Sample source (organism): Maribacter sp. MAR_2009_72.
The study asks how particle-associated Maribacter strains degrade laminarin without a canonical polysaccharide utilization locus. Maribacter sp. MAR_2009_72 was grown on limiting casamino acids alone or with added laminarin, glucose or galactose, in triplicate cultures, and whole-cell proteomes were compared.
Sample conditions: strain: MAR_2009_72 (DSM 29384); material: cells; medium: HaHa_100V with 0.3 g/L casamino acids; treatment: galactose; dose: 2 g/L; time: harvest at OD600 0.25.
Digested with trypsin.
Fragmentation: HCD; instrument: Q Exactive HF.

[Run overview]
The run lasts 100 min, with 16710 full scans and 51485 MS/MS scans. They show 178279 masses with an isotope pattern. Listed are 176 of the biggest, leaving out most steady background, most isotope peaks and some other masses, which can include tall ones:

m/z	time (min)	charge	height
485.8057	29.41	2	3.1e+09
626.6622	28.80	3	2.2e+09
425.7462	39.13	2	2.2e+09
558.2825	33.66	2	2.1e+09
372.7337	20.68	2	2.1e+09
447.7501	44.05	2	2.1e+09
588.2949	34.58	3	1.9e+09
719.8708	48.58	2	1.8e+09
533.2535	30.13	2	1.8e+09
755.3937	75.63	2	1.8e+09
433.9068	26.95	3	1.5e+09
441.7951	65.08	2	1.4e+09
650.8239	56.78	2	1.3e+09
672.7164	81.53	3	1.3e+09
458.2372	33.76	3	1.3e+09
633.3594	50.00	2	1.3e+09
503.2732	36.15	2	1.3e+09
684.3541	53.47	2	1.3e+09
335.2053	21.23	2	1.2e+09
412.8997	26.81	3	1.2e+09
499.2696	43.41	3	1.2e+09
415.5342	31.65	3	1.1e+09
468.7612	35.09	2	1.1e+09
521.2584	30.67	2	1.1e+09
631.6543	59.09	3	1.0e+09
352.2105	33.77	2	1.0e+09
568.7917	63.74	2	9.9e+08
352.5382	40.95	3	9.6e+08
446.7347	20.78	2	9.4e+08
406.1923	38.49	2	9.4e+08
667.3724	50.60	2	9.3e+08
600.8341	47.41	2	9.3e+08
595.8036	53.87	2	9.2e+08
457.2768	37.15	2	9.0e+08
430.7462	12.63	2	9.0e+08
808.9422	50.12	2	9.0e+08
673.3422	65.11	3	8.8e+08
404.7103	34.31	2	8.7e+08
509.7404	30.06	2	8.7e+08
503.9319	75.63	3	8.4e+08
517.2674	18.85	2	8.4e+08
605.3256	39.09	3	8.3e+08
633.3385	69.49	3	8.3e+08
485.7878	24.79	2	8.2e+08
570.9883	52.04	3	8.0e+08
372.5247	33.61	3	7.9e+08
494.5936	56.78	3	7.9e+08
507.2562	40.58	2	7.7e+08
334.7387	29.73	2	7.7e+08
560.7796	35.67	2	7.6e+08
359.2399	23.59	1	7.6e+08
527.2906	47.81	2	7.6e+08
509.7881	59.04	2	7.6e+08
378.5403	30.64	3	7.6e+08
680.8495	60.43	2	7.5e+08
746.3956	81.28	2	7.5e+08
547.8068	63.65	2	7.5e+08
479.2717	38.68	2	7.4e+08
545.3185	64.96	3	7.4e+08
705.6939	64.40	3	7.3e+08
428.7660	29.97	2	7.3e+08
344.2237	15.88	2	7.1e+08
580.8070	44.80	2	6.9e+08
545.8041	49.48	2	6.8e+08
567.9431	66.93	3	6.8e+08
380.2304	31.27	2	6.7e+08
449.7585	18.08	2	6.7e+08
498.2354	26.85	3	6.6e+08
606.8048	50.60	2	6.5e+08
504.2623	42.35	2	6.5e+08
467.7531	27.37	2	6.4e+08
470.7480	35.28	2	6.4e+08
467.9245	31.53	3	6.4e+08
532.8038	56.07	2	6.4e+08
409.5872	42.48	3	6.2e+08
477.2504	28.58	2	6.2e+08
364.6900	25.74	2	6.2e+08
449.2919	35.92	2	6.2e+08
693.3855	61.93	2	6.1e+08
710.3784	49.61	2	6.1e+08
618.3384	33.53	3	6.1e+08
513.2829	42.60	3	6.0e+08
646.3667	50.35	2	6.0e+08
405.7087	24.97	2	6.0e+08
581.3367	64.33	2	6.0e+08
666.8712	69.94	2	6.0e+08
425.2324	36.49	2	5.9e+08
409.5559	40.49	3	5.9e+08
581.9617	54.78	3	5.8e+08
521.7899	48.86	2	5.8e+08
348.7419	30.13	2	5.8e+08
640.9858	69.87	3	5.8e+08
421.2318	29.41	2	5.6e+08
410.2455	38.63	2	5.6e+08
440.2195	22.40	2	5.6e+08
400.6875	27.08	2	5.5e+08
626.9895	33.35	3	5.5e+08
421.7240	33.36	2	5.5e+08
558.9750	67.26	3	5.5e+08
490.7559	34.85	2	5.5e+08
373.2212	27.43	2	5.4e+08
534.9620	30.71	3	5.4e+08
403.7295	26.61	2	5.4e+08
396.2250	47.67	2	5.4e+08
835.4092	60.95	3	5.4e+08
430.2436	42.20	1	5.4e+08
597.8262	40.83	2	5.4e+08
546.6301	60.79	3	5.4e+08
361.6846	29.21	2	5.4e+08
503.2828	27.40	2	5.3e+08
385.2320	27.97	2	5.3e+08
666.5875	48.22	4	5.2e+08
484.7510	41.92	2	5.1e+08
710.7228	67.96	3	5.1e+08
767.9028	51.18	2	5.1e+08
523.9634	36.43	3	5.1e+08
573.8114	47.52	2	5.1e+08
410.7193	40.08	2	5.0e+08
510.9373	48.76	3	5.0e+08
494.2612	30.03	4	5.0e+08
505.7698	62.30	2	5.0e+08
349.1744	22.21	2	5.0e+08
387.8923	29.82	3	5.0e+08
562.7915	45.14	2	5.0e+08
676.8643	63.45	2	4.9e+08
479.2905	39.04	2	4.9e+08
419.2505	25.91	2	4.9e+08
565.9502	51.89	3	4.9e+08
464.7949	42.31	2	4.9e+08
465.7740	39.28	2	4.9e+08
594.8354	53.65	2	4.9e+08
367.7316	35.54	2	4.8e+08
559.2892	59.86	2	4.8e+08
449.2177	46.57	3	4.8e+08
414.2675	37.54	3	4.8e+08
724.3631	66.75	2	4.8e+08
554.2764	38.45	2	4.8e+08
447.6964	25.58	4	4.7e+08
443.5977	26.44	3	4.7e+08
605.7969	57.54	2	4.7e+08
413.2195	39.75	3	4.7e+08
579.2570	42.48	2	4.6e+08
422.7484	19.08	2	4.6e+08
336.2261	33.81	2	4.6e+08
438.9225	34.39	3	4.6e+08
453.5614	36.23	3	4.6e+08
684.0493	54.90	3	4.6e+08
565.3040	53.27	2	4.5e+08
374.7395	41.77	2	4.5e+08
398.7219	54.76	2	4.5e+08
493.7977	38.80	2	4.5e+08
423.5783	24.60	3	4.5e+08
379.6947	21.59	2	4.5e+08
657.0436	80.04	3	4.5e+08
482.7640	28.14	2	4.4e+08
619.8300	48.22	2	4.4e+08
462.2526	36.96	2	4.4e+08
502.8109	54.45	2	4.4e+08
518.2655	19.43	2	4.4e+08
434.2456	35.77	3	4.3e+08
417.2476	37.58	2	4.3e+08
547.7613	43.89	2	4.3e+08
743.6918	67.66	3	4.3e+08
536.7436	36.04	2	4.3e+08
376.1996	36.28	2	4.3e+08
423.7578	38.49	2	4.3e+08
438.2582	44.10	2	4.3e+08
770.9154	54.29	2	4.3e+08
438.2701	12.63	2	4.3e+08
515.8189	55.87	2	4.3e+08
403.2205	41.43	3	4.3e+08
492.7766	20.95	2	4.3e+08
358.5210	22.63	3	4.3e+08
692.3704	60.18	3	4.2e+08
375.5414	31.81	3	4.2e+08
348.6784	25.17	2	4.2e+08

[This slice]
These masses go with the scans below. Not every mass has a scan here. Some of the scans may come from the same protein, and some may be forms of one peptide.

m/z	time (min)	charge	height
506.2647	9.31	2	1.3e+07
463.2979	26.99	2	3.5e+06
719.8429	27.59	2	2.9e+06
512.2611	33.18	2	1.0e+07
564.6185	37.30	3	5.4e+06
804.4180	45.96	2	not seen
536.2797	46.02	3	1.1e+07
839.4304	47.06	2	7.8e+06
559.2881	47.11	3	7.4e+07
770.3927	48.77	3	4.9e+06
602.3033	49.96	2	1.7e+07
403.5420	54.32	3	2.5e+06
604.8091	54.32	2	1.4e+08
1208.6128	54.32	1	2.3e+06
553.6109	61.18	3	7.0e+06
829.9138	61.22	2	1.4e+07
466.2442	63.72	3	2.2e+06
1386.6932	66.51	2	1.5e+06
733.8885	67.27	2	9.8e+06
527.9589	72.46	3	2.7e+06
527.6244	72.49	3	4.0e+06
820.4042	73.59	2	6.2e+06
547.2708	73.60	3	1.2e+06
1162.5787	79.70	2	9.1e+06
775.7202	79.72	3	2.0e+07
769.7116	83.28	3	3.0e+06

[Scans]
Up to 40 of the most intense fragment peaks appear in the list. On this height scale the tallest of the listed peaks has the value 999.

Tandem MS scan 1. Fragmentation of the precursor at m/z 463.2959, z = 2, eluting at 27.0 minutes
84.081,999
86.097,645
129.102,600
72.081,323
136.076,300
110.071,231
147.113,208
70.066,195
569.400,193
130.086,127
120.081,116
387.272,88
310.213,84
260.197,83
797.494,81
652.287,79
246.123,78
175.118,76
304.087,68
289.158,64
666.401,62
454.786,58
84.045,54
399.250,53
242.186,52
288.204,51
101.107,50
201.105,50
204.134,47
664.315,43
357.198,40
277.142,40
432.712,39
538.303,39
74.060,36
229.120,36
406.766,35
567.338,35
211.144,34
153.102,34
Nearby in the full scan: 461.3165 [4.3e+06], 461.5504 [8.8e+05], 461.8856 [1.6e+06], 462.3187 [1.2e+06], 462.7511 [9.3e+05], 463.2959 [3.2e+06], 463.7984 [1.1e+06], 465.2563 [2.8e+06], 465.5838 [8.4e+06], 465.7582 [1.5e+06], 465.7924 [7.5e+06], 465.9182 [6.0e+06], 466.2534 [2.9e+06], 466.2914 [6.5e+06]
Proposed sequence: KPMPLVLK
Estimated probability: 90%
Ions assigned:
imm. K-NH3	84.081
imm. L/I	86.097
y1-H2O+	129.102
imm. V	72.081
y1+	147.113
imm. P	70.066
y5+	569.400
y1-NH3+	130.086
internal-PLV	310.213
y2+	260.197
y7+	797.494
b6+	666.401
precursor-NH3++	454.786
y7++	399.250
y2-H2O+	242.186
a1+	101.107
b3+	357.198
internal-PMPLV	538.303
b5+	567.338

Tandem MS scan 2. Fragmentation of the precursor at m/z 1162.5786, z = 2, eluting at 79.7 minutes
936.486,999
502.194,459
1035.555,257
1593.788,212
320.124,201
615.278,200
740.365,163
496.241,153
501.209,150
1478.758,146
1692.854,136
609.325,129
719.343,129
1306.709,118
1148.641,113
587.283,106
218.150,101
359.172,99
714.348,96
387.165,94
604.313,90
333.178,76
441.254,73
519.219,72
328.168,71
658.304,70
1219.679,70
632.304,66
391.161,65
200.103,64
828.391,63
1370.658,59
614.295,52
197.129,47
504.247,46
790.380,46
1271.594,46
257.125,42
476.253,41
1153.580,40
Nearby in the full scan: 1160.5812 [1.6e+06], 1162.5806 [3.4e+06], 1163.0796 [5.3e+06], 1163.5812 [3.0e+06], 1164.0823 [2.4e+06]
Proposed sequence: QAGFDIVDGDSAIVPVMLYDAK
Estimated probability: 99%
Ions assigned:
y8+	936.486
b5-NH3+	502.194
y9+	1035.555
y15+	1593.788
internal-GFD	320.124
b6-NH3+	615.278
y6+	740.365
y4+	496.241
b5-H2O+	501.209
y14+	1478.758
y16+	1692.854
y5+	609.325
internal-PVMLYD	719.343
y12+	1306.709
y10+	1148.641
y2+	218.150
b7-NH3+	714.348
b4-NH3+	387.165
a6+	604.313
y3+	333.178
internal-PVML	441.254
b5+	519.219
internal-PVM	328.168
y11+	1219.679
b6+	632.304
internal-AGFD	391.161
b2+	200.103
b8-H2O+	828.391
b14-H2O+	1370.658
b6-H2O+	614.295
internal-VP	197.129
b13-H2O+	1271.594
b3+	257.125
precursor-H2O++	1153.580

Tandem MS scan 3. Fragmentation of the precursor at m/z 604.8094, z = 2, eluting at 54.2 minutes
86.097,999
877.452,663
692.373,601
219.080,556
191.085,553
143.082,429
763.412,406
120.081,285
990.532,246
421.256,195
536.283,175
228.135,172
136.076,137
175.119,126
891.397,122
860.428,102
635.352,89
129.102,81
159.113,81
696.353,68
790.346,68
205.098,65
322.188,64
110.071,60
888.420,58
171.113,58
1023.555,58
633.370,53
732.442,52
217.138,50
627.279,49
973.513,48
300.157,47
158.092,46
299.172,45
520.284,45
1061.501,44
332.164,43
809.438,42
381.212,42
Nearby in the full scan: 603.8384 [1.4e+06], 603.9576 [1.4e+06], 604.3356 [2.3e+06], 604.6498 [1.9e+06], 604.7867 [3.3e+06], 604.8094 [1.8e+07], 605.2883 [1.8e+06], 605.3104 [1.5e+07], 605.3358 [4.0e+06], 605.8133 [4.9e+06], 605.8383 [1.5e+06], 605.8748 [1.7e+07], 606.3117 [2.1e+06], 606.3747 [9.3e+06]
Proposed sequence: SMINAGVDVFR
Estimated probability: 99%
Ions assigned:
imm. L/I	86.097
y8+	877.452
y6+	692.373
b2+	219.080
a2+	191.085
y7+	763.412
imm. F	120.081
y9+	990.532
y3+	421.256
y4+	536.283
internal-IN	228.135
y1+	175.119
y8-NH3+	860.428
y5+	635.352
y2+	322.188
y9-NH3+	973.513
y1-NH3+	158.092
internal-INA	299.172
b3+	332.164

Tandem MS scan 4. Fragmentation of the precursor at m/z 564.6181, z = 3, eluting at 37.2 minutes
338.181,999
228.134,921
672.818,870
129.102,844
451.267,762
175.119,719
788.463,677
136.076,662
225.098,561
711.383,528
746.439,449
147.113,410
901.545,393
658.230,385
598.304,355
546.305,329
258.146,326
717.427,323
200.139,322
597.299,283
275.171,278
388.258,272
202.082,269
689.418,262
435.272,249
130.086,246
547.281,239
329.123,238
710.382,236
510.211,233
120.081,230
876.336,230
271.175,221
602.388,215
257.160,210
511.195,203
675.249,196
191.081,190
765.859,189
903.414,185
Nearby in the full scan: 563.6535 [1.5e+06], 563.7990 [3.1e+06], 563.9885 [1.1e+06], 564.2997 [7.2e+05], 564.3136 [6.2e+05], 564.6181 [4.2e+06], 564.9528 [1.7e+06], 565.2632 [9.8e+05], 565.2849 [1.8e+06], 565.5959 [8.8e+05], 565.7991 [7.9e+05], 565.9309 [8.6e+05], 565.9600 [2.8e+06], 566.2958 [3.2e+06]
Proposed sequence: QFHDM[Oxidation]LGTGSTLIQK
Estimated probability: 99%
Ions assigned:
y1-H2O+	129.102
y7+	746.439
y1+	147.113
b5-NH3+	658.230
y2-NH3+	258.146
y2+	275.171
y3+	388.258
y6+	689.418
y1-NH3+	130.086
b5-H2O++	329.123
b4-H2O+	510.211
imm. F	120.081
y5+	602.388
y2-H2O+	257.160
b4-NH3+	511.195
b5+	675.249

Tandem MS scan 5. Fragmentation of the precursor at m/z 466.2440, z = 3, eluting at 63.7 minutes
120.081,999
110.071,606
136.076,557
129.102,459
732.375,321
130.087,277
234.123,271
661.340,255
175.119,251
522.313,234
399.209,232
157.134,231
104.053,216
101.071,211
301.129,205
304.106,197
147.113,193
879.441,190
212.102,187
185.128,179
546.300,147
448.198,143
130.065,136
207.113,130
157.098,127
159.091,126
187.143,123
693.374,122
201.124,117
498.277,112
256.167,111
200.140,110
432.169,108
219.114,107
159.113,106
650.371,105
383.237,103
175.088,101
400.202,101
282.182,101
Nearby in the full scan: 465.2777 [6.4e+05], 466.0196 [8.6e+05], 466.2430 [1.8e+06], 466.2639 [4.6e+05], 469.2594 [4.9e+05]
Proposed sequence: NFAALFAYVSHR at M+1
Estimated probability: 98%
Ions assigned:
imm. F	120.081
imm. H	110.071
imm. Y	136.076
y6+	732.375
a2+	234.123
y5+	661.340
y1+	175.119
y3+	399.209
internal-AL-CO	157.134
y7+	879.441
internal-AL	185.128
y4+	498.277
internal-AAL	256.167
internal-FA	219.114

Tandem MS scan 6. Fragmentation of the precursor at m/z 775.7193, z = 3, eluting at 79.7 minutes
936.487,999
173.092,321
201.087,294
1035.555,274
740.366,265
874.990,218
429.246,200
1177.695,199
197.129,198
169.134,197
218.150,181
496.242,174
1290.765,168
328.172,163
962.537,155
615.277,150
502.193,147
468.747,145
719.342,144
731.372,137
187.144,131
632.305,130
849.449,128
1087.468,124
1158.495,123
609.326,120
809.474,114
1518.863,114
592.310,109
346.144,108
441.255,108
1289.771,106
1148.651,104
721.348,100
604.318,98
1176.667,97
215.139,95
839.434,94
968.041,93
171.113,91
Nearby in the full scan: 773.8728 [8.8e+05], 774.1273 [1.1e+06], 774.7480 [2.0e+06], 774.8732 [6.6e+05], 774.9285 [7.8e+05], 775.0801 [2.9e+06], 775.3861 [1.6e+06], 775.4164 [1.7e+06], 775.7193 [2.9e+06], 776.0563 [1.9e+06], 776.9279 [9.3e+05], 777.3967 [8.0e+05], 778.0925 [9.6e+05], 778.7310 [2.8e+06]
Proposed sequence: QAGFDIVDGDSAIVPVMLYDAK at M+1
Estimated probability: 90%
Ions assigned:
y8+	936.487
y9+	1035.555
y6+	740.366
internal-VP	197.129
internal-VP-CO	169.134
y2+	218.150
y4+	496.242
b6-NH3+	615.277
b5-NH3+	502.193
y8++	468.747
internal-PVMLYD	719.342
b7+	731.372
b6+	632.305
b11-H2O+	1087.468
y5+	609.326
internal-PVML	441.255
y10+	1148.651
internal-PVMLY	604.318
y7+	839.434

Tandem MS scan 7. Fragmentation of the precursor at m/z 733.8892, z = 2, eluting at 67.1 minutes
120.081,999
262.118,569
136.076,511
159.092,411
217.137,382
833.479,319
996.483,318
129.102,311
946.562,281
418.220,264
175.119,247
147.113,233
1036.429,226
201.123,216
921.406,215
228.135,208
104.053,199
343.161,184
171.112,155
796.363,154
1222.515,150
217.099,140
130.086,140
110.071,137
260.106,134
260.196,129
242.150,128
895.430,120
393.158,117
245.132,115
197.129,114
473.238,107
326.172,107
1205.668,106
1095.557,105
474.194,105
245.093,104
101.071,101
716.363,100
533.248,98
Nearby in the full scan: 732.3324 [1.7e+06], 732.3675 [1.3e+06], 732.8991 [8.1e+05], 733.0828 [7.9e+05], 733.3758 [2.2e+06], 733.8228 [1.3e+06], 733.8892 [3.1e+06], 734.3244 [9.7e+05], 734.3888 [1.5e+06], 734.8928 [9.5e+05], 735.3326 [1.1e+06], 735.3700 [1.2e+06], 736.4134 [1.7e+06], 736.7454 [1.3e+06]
Proposed sequence: FNMQLTPVEFIK
Estimated probability: 99%
Ions assigned:
imm. F	120.081
b2+	262.118
y7+	833.479
y1-H2O+	129.102
y8+	946.562
y1+	147.113
imm. M	104.053
y1-NH3+	130.086
y2+	260.196
b3+	393.158
internal-PVEF	473.238
internal-PVE	326.172
y10+	1205.668
b2-NH3+	245.093
imm. Q	101.071

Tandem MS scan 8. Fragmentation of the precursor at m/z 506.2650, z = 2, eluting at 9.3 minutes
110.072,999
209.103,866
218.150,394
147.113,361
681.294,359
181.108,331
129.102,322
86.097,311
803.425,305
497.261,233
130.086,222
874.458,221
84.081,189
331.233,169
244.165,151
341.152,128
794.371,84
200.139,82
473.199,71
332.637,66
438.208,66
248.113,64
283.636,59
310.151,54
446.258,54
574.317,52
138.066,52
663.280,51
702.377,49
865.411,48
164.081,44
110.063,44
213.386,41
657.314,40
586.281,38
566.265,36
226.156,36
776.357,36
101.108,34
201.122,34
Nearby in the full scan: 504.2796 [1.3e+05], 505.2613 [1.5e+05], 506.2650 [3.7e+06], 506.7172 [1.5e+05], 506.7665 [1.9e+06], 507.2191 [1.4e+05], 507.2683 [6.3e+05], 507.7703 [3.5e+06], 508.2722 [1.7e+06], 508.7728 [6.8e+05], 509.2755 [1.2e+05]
Proposed sequence: HATQQDIAK
Estimated probability: 99%
Ions assigned:
imm. H	110.072
b2+	209.103
y2+	218.150
y1+	147.113
b6+	681.294
a2+	181.108
y1-H2O+	129.102
imm. L/I	86.097
y7+	803.425
precursor-H2O++	497.261
y1-NH3+	130.086
y8+	874.458
imm. K-NH3	84.081
y3+	331.233
b6++	341.152
b7+	794.371
y2-H2O+	200.139
internal-TQQD	473.199
b6-NH3++	332.637
b4+	438.208
b5++	283.636
b3+	310.151
y4+	446.258
y5+	574.317
b6-H2O+	663.280
y6+	702.377
b8+	865.411
b5+	566.265
b7-H2O+	776.357
imm. K	101.108
y2-NH3+	201.122

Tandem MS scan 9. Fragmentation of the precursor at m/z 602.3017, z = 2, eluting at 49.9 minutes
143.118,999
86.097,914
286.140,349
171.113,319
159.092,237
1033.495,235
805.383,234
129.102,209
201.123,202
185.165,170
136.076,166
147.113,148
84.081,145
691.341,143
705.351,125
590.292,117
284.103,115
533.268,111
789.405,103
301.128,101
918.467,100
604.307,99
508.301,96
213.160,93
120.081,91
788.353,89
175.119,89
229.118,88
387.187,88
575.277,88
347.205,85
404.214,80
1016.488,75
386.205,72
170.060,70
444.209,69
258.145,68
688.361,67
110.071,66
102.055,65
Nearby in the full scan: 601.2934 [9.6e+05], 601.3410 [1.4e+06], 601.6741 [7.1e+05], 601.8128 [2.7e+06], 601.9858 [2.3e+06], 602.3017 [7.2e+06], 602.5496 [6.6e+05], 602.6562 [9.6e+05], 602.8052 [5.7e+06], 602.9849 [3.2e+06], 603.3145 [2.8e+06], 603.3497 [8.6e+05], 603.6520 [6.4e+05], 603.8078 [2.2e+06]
Proposed sequence: GIDLNTWQEK
Estimated probability: 99%
Ions assigned:
a2+	143.118
imm. L/I	86.097
b3+	286.140
b2+	171.113
imm. W	159.092
y8+	1033.495
y6+	805.383
y1-H2O+	129.102
internal-ID-CO	201.123
y1+	147.113
imm. K-NH3	84.081
y5+	691.341
y4+	590.292
y7+	918.467
y6-NH3+	788.353
internal-ID	229.118
y3-NH3+	387.187
y3+	404.214
y3-H2O+	386.205
internal-DLNT	444.209
a3+	258.145
imm. E	102.055
Looks chimeric with: VLSAIANSTELTAADATR, charge 3, m/z 601.99; its peaks: y1+ 175.119, b2+ 213.160, y3+ 347.205, y5+ 533.268, y6+ 604.307, y7+ 705.351

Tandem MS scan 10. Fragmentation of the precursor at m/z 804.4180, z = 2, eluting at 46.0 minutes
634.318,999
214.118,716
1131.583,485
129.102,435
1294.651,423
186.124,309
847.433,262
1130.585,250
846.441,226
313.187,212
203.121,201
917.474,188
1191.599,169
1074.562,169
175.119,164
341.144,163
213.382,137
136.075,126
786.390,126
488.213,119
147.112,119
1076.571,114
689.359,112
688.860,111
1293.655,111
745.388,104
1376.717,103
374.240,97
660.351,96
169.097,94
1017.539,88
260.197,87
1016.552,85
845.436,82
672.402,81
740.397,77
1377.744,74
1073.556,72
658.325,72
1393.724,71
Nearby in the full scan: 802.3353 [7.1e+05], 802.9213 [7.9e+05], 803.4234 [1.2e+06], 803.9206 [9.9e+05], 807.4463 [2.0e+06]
Proposed sequence: MVGKDFEQGLQNLK at M+1
Estimated probability: 99%
Ions assigned:
y1-H2O+	129.102
a2+	203.121
y10+	1191.599
b9-NH3++	488.213
y1+	147.112
y9+	1076.571
y12++ M+1	689.359
y12++	688.860
y12+	1376.717
y3+	374.240
y11++	660.351
y2+	260.197
y6+	672.402

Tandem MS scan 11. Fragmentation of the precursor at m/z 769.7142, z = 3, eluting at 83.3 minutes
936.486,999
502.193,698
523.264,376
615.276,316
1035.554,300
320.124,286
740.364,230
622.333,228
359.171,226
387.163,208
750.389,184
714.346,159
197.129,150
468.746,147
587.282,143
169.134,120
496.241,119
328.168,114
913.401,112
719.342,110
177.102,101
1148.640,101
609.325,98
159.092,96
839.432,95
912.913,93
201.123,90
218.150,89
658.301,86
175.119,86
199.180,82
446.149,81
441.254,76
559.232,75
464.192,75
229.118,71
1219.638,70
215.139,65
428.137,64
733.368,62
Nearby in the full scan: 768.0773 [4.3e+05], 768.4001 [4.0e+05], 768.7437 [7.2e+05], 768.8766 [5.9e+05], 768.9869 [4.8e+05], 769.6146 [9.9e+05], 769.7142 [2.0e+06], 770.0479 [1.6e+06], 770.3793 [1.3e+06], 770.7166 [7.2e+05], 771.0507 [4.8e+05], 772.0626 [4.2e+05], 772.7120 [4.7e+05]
Relative to scan 2, this peptide measures about 17.02 Da lighter. The peaks in common include that scan's y2+, y4+, y5+, y6+, y8+, y9+ and y10+. Shifted by that mass: scan 2's b5+ to 502.193, b6+ to 615.276.
Proposed sequence: [Gln->pyro-Glu]-QAGFDIVDGDSAIVPVMLYDAK
Estimated probability: 99%
Ions assigned:
y8+	936.486
b5+	502.193
b6+	615.276
y9+	1035.554
internal-GFD	320.124
y6+	740.364
a4+	359.171
b4+	387.163
b7+	714.346
internal-VP	197.129
y8++	468.746
a6+	587.282
internal-VP-CO	169.134
y4+	496.241
internal-PVM	328.168
internal-PVMLYD	719.342
y10+	1148.640
y5+	609.325
y7+	839.432
y2-NH3+	201.123
y2+	218.150
internal-PVML	441.254
internal-DI	229.118
Looks chimeric with: YYHADANYNFSHLIDWAEIQVGGSFR, charge 4, m/z 769.11; its peaks: y1+ 175.119, b3+ 464.192, y5+ 523.264, y6+ 622.333, y7+ 750.389

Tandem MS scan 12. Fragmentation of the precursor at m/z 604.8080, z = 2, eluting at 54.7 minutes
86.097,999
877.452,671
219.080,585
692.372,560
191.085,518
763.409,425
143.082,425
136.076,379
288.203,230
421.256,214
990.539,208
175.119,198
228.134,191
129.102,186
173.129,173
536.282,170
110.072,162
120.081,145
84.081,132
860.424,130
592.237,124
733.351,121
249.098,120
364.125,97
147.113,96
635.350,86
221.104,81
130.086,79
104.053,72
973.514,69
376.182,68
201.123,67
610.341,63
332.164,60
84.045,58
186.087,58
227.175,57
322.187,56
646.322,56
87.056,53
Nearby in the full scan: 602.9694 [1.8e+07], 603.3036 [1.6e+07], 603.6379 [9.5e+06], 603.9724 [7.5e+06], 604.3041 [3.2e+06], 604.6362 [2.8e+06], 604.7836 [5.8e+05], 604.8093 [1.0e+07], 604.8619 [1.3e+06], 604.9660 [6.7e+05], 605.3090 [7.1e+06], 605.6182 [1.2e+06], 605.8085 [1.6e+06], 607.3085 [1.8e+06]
Same precursor as scan 3. Shared peaks include that scan's y2+, y3+, y4+, y5+, y6+, y7+, y8+ and y9+.
Proposed sequence: SMINAGVDVFR
Estimated probability: 99%
Ions assigned:
imm. L/I	86.097
y8+	877.452
b2+	219.080
y6+	692.372
a2+	191.085
y7+	763.409
y3+	421.256
y9+	990.539
y1+	175.119
internal-IN	228.134
y4+	536.282
imm. F	120.081
y8-NH3+	860.424
y5+	635.350
imm. M	104.053
y9-NH3+	973.514
b3+	332.164
internal-NA	186.087
y2+	322.187
imm. N	87.056

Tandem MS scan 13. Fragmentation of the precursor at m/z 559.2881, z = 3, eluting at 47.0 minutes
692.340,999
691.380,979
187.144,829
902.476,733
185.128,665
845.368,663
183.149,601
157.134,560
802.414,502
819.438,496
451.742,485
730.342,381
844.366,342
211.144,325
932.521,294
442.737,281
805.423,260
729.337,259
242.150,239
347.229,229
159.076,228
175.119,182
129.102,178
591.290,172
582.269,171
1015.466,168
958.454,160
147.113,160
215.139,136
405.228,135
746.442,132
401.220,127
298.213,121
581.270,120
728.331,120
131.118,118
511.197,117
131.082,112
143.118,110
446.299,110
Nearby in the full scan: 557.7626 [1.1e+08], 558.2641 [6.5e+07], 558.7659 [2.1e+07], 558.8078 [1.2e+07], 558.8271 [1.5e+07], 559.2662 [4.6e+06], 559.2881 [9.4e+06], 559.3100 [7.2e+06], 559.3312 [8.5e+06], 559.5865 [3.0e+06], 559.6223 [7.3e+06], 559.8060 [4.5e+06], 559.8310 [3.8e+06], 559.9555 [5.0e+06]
Proposed sequence: QFHDMLGTGSTLIQK
Estimated probability: 60%
Ions assigned:
b13-H2O++	692.340
y1-H2O+	129.102
y1+	147.113
y7+	746.442
b4-NH3+	511.197

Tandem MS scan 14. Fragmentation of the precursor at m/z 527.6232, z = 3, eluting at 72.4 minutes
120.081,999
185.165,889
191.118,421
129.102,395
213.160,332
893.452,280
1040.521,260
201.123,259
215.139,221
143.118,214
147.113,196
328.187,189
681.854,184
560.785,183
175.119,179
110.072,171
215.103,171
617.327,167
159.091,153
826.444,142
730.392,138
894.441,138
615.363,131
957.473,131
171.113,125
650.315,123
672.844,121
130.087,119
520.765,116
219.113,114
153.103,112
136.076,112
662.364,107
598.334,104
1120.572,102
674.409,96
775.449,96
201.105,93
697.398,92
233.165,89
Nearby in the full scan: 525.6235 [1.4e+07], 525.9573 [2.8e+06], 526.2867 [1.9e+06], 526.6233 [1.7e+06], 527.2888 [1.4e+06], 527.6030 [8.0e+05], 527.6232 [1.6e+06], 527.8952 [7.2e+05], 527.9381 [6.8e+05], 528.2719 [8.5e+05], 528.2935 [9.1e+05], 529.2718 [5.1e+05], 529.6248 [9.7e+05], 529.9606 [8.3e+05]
Proposed sequence: VIVDIFYDHFLAK at M+1
Estimated probability: 99%
Ions assigned:
imm. F	120.081
a2+	185.165
y1-H2O+	129.102
b2+	213.160
y7+	893.452
y8+	1040.521
y2-NH3+	201.123
y1+	147.113
internal-IVD	328.187
b11++	681.854
imm. H	110.072
internal-VD	215.103
y6+	730.392
y5+	615.363
y1-NH3+	130.087
y8++	520.765
imm. Y	136.076
y5-NH3+	598.334

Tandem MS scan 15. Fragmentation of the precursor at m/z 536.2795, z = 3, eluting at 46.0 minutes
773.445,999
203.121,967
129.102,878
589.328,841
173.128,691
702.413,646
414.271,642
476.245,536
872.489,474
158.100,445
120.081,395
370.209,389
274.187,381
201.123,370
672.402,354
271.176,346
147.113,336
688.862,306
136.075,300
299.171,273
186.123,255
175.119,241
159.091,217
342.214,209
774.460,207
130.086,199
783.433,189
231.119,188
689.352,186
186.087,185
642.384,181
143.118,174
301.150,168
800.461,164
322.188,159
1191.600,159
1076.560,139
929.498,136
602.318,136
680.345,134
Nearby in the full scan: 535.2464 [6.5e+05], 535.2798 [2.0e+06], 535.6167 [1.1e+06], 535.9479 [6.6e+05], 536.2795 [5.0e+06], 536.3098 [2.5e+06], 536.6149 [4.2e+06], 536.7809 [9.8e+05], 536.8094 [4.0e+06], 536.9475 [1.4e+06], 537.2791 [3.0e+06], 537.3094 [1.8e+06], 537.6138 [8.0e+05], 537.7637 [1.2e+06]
Proposed sequence: MVGKDFEQGLQNLK
Estimated probability: 99%
Ions assigned:
a2+	203.121
y1-H2O+	129.102
imm. F	120.081
y6+	672.402
y1+	147.113
y12++	688.862
internal-QGL	299.171
y1-NH3+	130.086
y7-NH3+	783.433
b2+	231.119
internal-GKD	301.150
y7+	800.461
y10+	1191.600
y8+	929.498
y12-NH3++	680.345

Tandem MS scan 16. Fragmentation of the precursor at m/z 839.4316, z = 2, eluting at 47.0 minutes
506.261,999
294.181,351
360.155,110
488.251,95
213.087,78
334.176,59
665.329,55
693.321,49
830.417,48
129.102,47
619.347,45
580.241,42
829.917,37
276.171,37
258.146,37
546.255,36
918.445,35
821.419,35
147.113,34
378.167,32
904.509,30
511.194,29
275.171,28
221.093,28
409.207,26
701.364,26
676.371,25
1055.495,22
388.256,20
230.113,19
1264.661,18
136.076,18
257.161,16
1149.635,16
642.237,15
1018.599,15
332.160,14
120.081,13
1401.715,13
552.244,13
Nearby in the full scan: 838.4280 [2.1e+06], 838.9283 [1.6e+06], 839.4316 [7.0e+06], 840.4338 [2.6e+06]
Proposed sequence: QFHDMLGTGSTLIQK at M+2
Estimated probability: 90%
Ions assigned:
precursor-NH3++ M+1	830.417
y1-H2O+	129.102
precursor-NH3++	829.917
y2-NH3+	258.146
y1+	147.113
y9+	904.509
b4-NH3+	511.194
y2+	275.171
y3+	388.256
y2-H2O+	257.161
b5-NH3+	642.237
imm. F	120.081

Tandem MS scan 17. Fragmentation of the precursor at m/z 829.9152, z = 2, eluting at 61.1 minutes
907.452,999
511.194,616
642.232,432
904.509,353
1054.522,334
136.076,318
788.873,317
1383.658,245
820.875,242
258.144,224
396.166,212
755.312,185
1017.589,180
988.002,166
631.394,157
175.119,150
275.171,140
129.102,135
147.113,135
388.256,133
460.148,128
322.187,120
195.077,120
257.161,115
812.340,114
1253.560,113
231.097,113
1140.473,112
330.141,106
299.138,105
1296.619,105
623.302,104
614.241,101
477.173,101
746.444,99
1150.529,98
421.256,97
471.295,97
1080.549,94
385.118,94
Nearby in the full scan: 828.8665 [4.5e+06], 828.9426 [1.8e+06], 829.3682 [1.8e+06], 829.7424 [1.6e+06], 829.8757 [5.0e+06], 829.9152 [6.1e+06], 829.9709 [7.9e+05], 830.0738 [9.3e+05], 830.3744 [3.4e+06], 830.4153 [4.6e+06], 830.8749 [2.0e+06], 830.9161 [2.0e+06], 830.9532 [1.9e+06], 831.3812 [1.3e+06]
Compared with scan 4, the neutral mass is about 33.02 Da lighter. The peaks in common include scan 4's y1+, y2+, y3+ and y7+. Shifted by that mass: scan 4's b5+ to 642.232.
Proposed sequence: [Gln->pyro-Glu]-QFHDMLGTGSTLIQK
Estimated probability: 99%
Ions assigned:
b4+	511.194
b5+	642.232
y9+	904.509
y2-NH3+	258.144
b3+	396.166
b6+	755.312
y10+	1017.589
y2+	275.171
y1-H2O+	129.102
y1+	147.113
y3+	388.256
y2-H2O+	257.161
b7+	812.340
b12-H2O+	1253.560
b11-H2O+	1140.473
a5+	614.241
y7+	746.444

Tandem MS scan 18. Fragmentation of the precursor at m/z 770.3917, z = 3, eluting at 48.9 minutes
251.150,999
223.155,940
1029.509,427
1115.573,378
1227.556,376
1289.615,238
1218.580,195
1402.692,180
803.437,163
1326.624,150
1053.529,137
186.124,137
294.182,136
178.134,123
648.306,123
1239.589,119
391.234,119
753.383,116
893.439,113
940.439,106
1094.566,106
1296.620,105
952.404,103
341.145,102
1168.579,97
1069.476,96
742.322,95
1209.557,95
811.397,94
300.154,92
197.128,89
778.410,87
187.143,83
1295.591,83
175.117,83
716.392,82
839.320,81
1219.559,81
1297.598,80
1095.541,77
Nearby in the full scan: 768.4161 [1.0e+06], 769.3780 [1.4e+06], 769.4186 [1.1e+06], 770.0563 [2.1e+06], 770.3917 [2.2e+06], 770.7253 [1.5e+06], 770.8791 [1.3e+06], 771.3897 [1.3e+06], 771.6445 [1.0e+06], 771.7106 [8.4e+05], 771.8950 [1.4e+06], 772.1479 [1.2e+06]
Proposed sequence: HLPENTTLLASTHDVENAAFK at M+1
Estimated probability: 90%
Ions assigned:
b2+	251.150
a2+	223.155
y19++	1029.509
y12+	1289.615
y11+	1218.580
y13+	1402.692
y2+	294.182
y8+	893.439
internal-PEN	341.145
y7+	778.410

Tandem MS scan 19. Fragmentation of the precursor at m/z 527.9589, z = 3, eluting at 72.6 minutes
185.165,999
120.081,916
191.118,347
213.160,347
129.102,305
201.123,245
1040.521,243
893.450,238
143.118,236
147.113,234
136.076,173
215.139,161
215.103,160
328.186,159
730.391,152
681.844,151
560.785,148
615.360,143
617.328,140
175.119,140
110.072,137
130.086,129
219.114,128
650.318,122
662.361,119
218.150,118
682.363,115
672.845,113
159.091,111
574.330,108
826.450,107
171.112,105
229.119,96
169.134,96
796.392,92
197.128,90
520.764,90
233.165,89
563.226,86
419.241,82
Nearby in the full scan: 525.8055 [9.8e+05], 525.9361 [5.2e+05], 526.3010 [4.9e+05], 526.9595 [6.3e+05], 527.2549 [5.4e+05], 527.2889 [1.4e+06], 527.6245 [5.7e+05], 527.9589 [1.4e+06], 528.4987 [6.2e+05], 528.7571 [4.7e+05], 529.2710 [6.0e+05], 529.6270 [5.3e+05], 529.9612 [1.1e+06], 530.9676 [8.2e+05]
Proposed sequence: VIVDIFYDHFLAK at M+2
Estimated probability: 99%
Ions assigned:
a2+	185.165
imm. F	120.081
b2+	213.160
y1-H2O+	129.102
y2-NH3+	201.123
y8+	1040.521
y7+	893.450
y1+	147.113
imm. Y	136.076
internal-VD	215.103
internal-IVD	328.186
y6+	730.391
y5+	615.360
imm. H	110.072
y1-NH3+	130.086
y2+	218.150
internal-DI	229.119
y8++	520.764
internal-FYDH	563.226

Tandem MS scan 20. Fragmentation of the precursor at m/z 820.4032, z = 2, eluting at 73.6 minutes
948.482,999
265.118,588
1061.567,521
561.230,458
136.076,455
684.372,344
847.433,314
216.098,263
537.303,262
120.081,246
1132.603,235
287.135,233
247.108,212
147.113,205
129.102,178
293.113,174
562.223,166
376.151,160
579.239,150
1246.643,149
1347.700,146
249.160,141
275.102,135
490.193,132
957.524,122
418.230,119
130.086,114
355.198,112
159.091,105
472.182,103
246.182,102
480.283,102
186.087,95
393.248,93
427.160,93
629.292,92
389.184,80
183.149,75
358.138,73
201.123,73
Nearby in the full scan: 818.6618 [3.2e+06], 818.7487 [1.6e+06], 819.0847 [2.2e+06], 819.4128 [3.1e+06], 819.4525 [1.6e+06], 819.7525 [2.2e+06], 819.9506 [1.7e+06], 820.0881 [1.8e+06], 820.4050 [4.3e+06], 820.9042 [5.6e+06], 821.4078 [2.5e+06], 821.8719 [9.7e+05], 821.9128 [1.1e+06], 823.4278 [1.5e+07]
Proposed sequence: EYTNAITYFGSFVK
Estimated probability: 99%
Ions assigned:
y8+	948.482
a2+	265.118
y9+	1061.567
b5-H2O+	561.230
imm. Y	136.076
y6+	684.372
y7+	847.433
internal-TN	216.098
y5+	537.303
imm. F	120.081
y10+	1132.603
internal-TNA	287.135
y1+	147.113
y1-H2O+	129.102
b2+	293.113
b3-H2O+	376.151
b5+	579.239
y11+	1246.643
y12+	1347.700
b2-H2O+	275.102
b4-H2O+	490.193
y1-NH3+	130.086
y2+	246.182
y4+	480.283
internal-NA	186.087
y3+	393.248

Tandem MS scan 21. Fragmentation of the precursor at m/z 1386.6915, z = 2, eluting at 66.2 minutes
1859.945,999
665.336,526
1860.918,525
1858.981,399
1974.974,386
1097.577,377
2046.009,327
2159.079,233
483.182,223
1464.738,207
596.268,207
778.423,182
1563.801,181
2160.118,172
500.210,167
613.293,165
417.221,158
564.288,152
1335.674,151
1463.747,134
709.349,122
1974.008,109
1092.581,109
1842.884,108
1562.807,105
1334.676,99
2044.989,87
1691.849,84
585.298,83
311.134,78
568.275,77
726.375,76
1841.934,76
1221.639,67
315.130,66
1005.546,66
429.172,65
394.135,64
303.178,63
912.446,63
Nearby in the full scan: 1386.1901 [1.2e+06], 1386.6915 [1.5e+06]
Proposed sequence: unidentified

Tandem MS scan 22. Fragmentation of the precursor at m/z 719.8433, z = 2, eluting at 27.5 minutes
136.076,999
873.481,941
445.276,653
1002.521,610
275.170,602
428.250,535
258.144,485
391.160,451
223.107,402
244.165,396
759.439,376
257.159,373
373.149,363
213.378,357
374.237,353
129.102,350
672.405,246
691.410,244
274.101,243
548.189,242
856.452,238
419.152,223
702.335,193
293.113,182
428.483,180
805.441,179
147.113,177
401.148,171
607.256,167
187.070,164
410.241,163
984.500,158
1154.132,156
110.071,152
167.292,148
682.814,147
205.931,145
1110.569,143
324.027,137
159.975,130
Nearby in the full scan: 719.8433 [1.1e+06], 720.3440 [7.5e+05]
Proposed sequence: EGSYENSNIAVQK
Estimated probability: 99%
Ions assigned:
imm. Y	136.076
y8+	873.481
y4+	445.276
y9+	1002.521
y2+	275.170
y4-NH3+	428.250
y2-NH3+	258.144
y7+	759.439
y2-H2O+	257.159
y3+	374.237
y1-H2O+	129.102
y6+	672.405
b3+	274.101
b5-H2O+	548.189
y8-NH3+	856.452
b4-H2O+	419.152
internal-YE	293.113
y1+	147.113
b2+	187.070
y9-H2O+	984.500

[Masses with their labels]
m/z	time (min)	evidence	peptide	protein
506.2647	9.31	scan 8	HATQQDIAK	-
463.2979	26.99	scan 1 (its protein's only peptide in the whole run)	KPMPLVLK	CubicO group peptidase, beta-lactamase class C family (A0ABY0UWS5) (rests on one peptide)
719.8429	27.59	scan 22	EGSYENSNIAVQK	-
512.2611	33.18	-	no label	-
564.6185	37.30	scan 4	QFHDM[Oxidation]LGTGSTLIQK	-
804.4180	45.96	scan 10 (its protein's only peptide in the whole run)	MVGKDFEQGLQNLK at M+1	Polyketide cyclase / dehydrase and lipid transport (A0ABY0U9Z4) (rests on one peptide)
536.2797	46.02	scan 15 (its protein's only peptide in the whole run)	MVGKDFEQGLQNLK	Polyketide cyclase / dehydrase and lipid transport (A0ABY0U9Z4) (rests on one peptide)
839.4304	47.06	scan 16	QFHDMLGTGSTLIQK at M+2	-
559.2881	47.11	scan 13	QFHDMLGTGSTLIQK (uncertain)	-
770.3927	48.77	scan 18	HLPENTTLLASTHDVENAAFK at M+1	-
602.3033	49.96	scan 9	GIDLNTWQEK	-
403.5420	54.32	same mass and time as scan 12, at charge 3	SMINAGVDVFR	-
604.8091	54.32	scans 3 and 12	SMINAGVDVFR	-
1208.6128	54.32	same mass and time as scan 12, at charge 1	SMINAGVDVFR	-
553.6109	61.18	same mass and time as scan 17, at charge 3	[Gln->pyro-Glu]-QFHDMLGTGSTLIQK	-
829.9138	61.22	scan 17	[Gln->pyro-Glu]-QFHDMLGTGSTLIQK	-
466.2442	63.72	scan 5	NFAALFAYVSHR at M+1	-
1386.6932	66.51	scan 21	no label	-
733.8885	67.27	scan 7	FNMQLTPVEFIK	-
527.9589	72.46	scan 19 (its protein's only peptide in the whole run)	VIVDIFYDHFLAK at M+2	Acyl carrier protein phosphodiesterase (A0ABU7ISF3) (rests on one peptide)
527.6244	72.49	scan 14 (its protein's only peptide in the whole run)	VIVDIFYDHFLAK at M+1	Acyl carrier protein phosphodiesterase (A0ABU7ISF3) (rests on one peptide)
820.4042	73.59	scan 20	EYTNAITYFGSFVK	-
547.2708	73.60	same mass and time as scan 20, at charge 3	EYTNAITYFGSFVK	-
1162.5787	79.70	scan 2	QAGFDIVDGDSAIVPVMLYDAK	-
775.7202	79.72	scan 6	QAGFDIVDGDSAIVPVMLYDAK at M+1	-
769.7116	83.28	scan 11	[Gln->pyro-Glu]-QAGFDIVDGDSAIVPVMLYDAK	-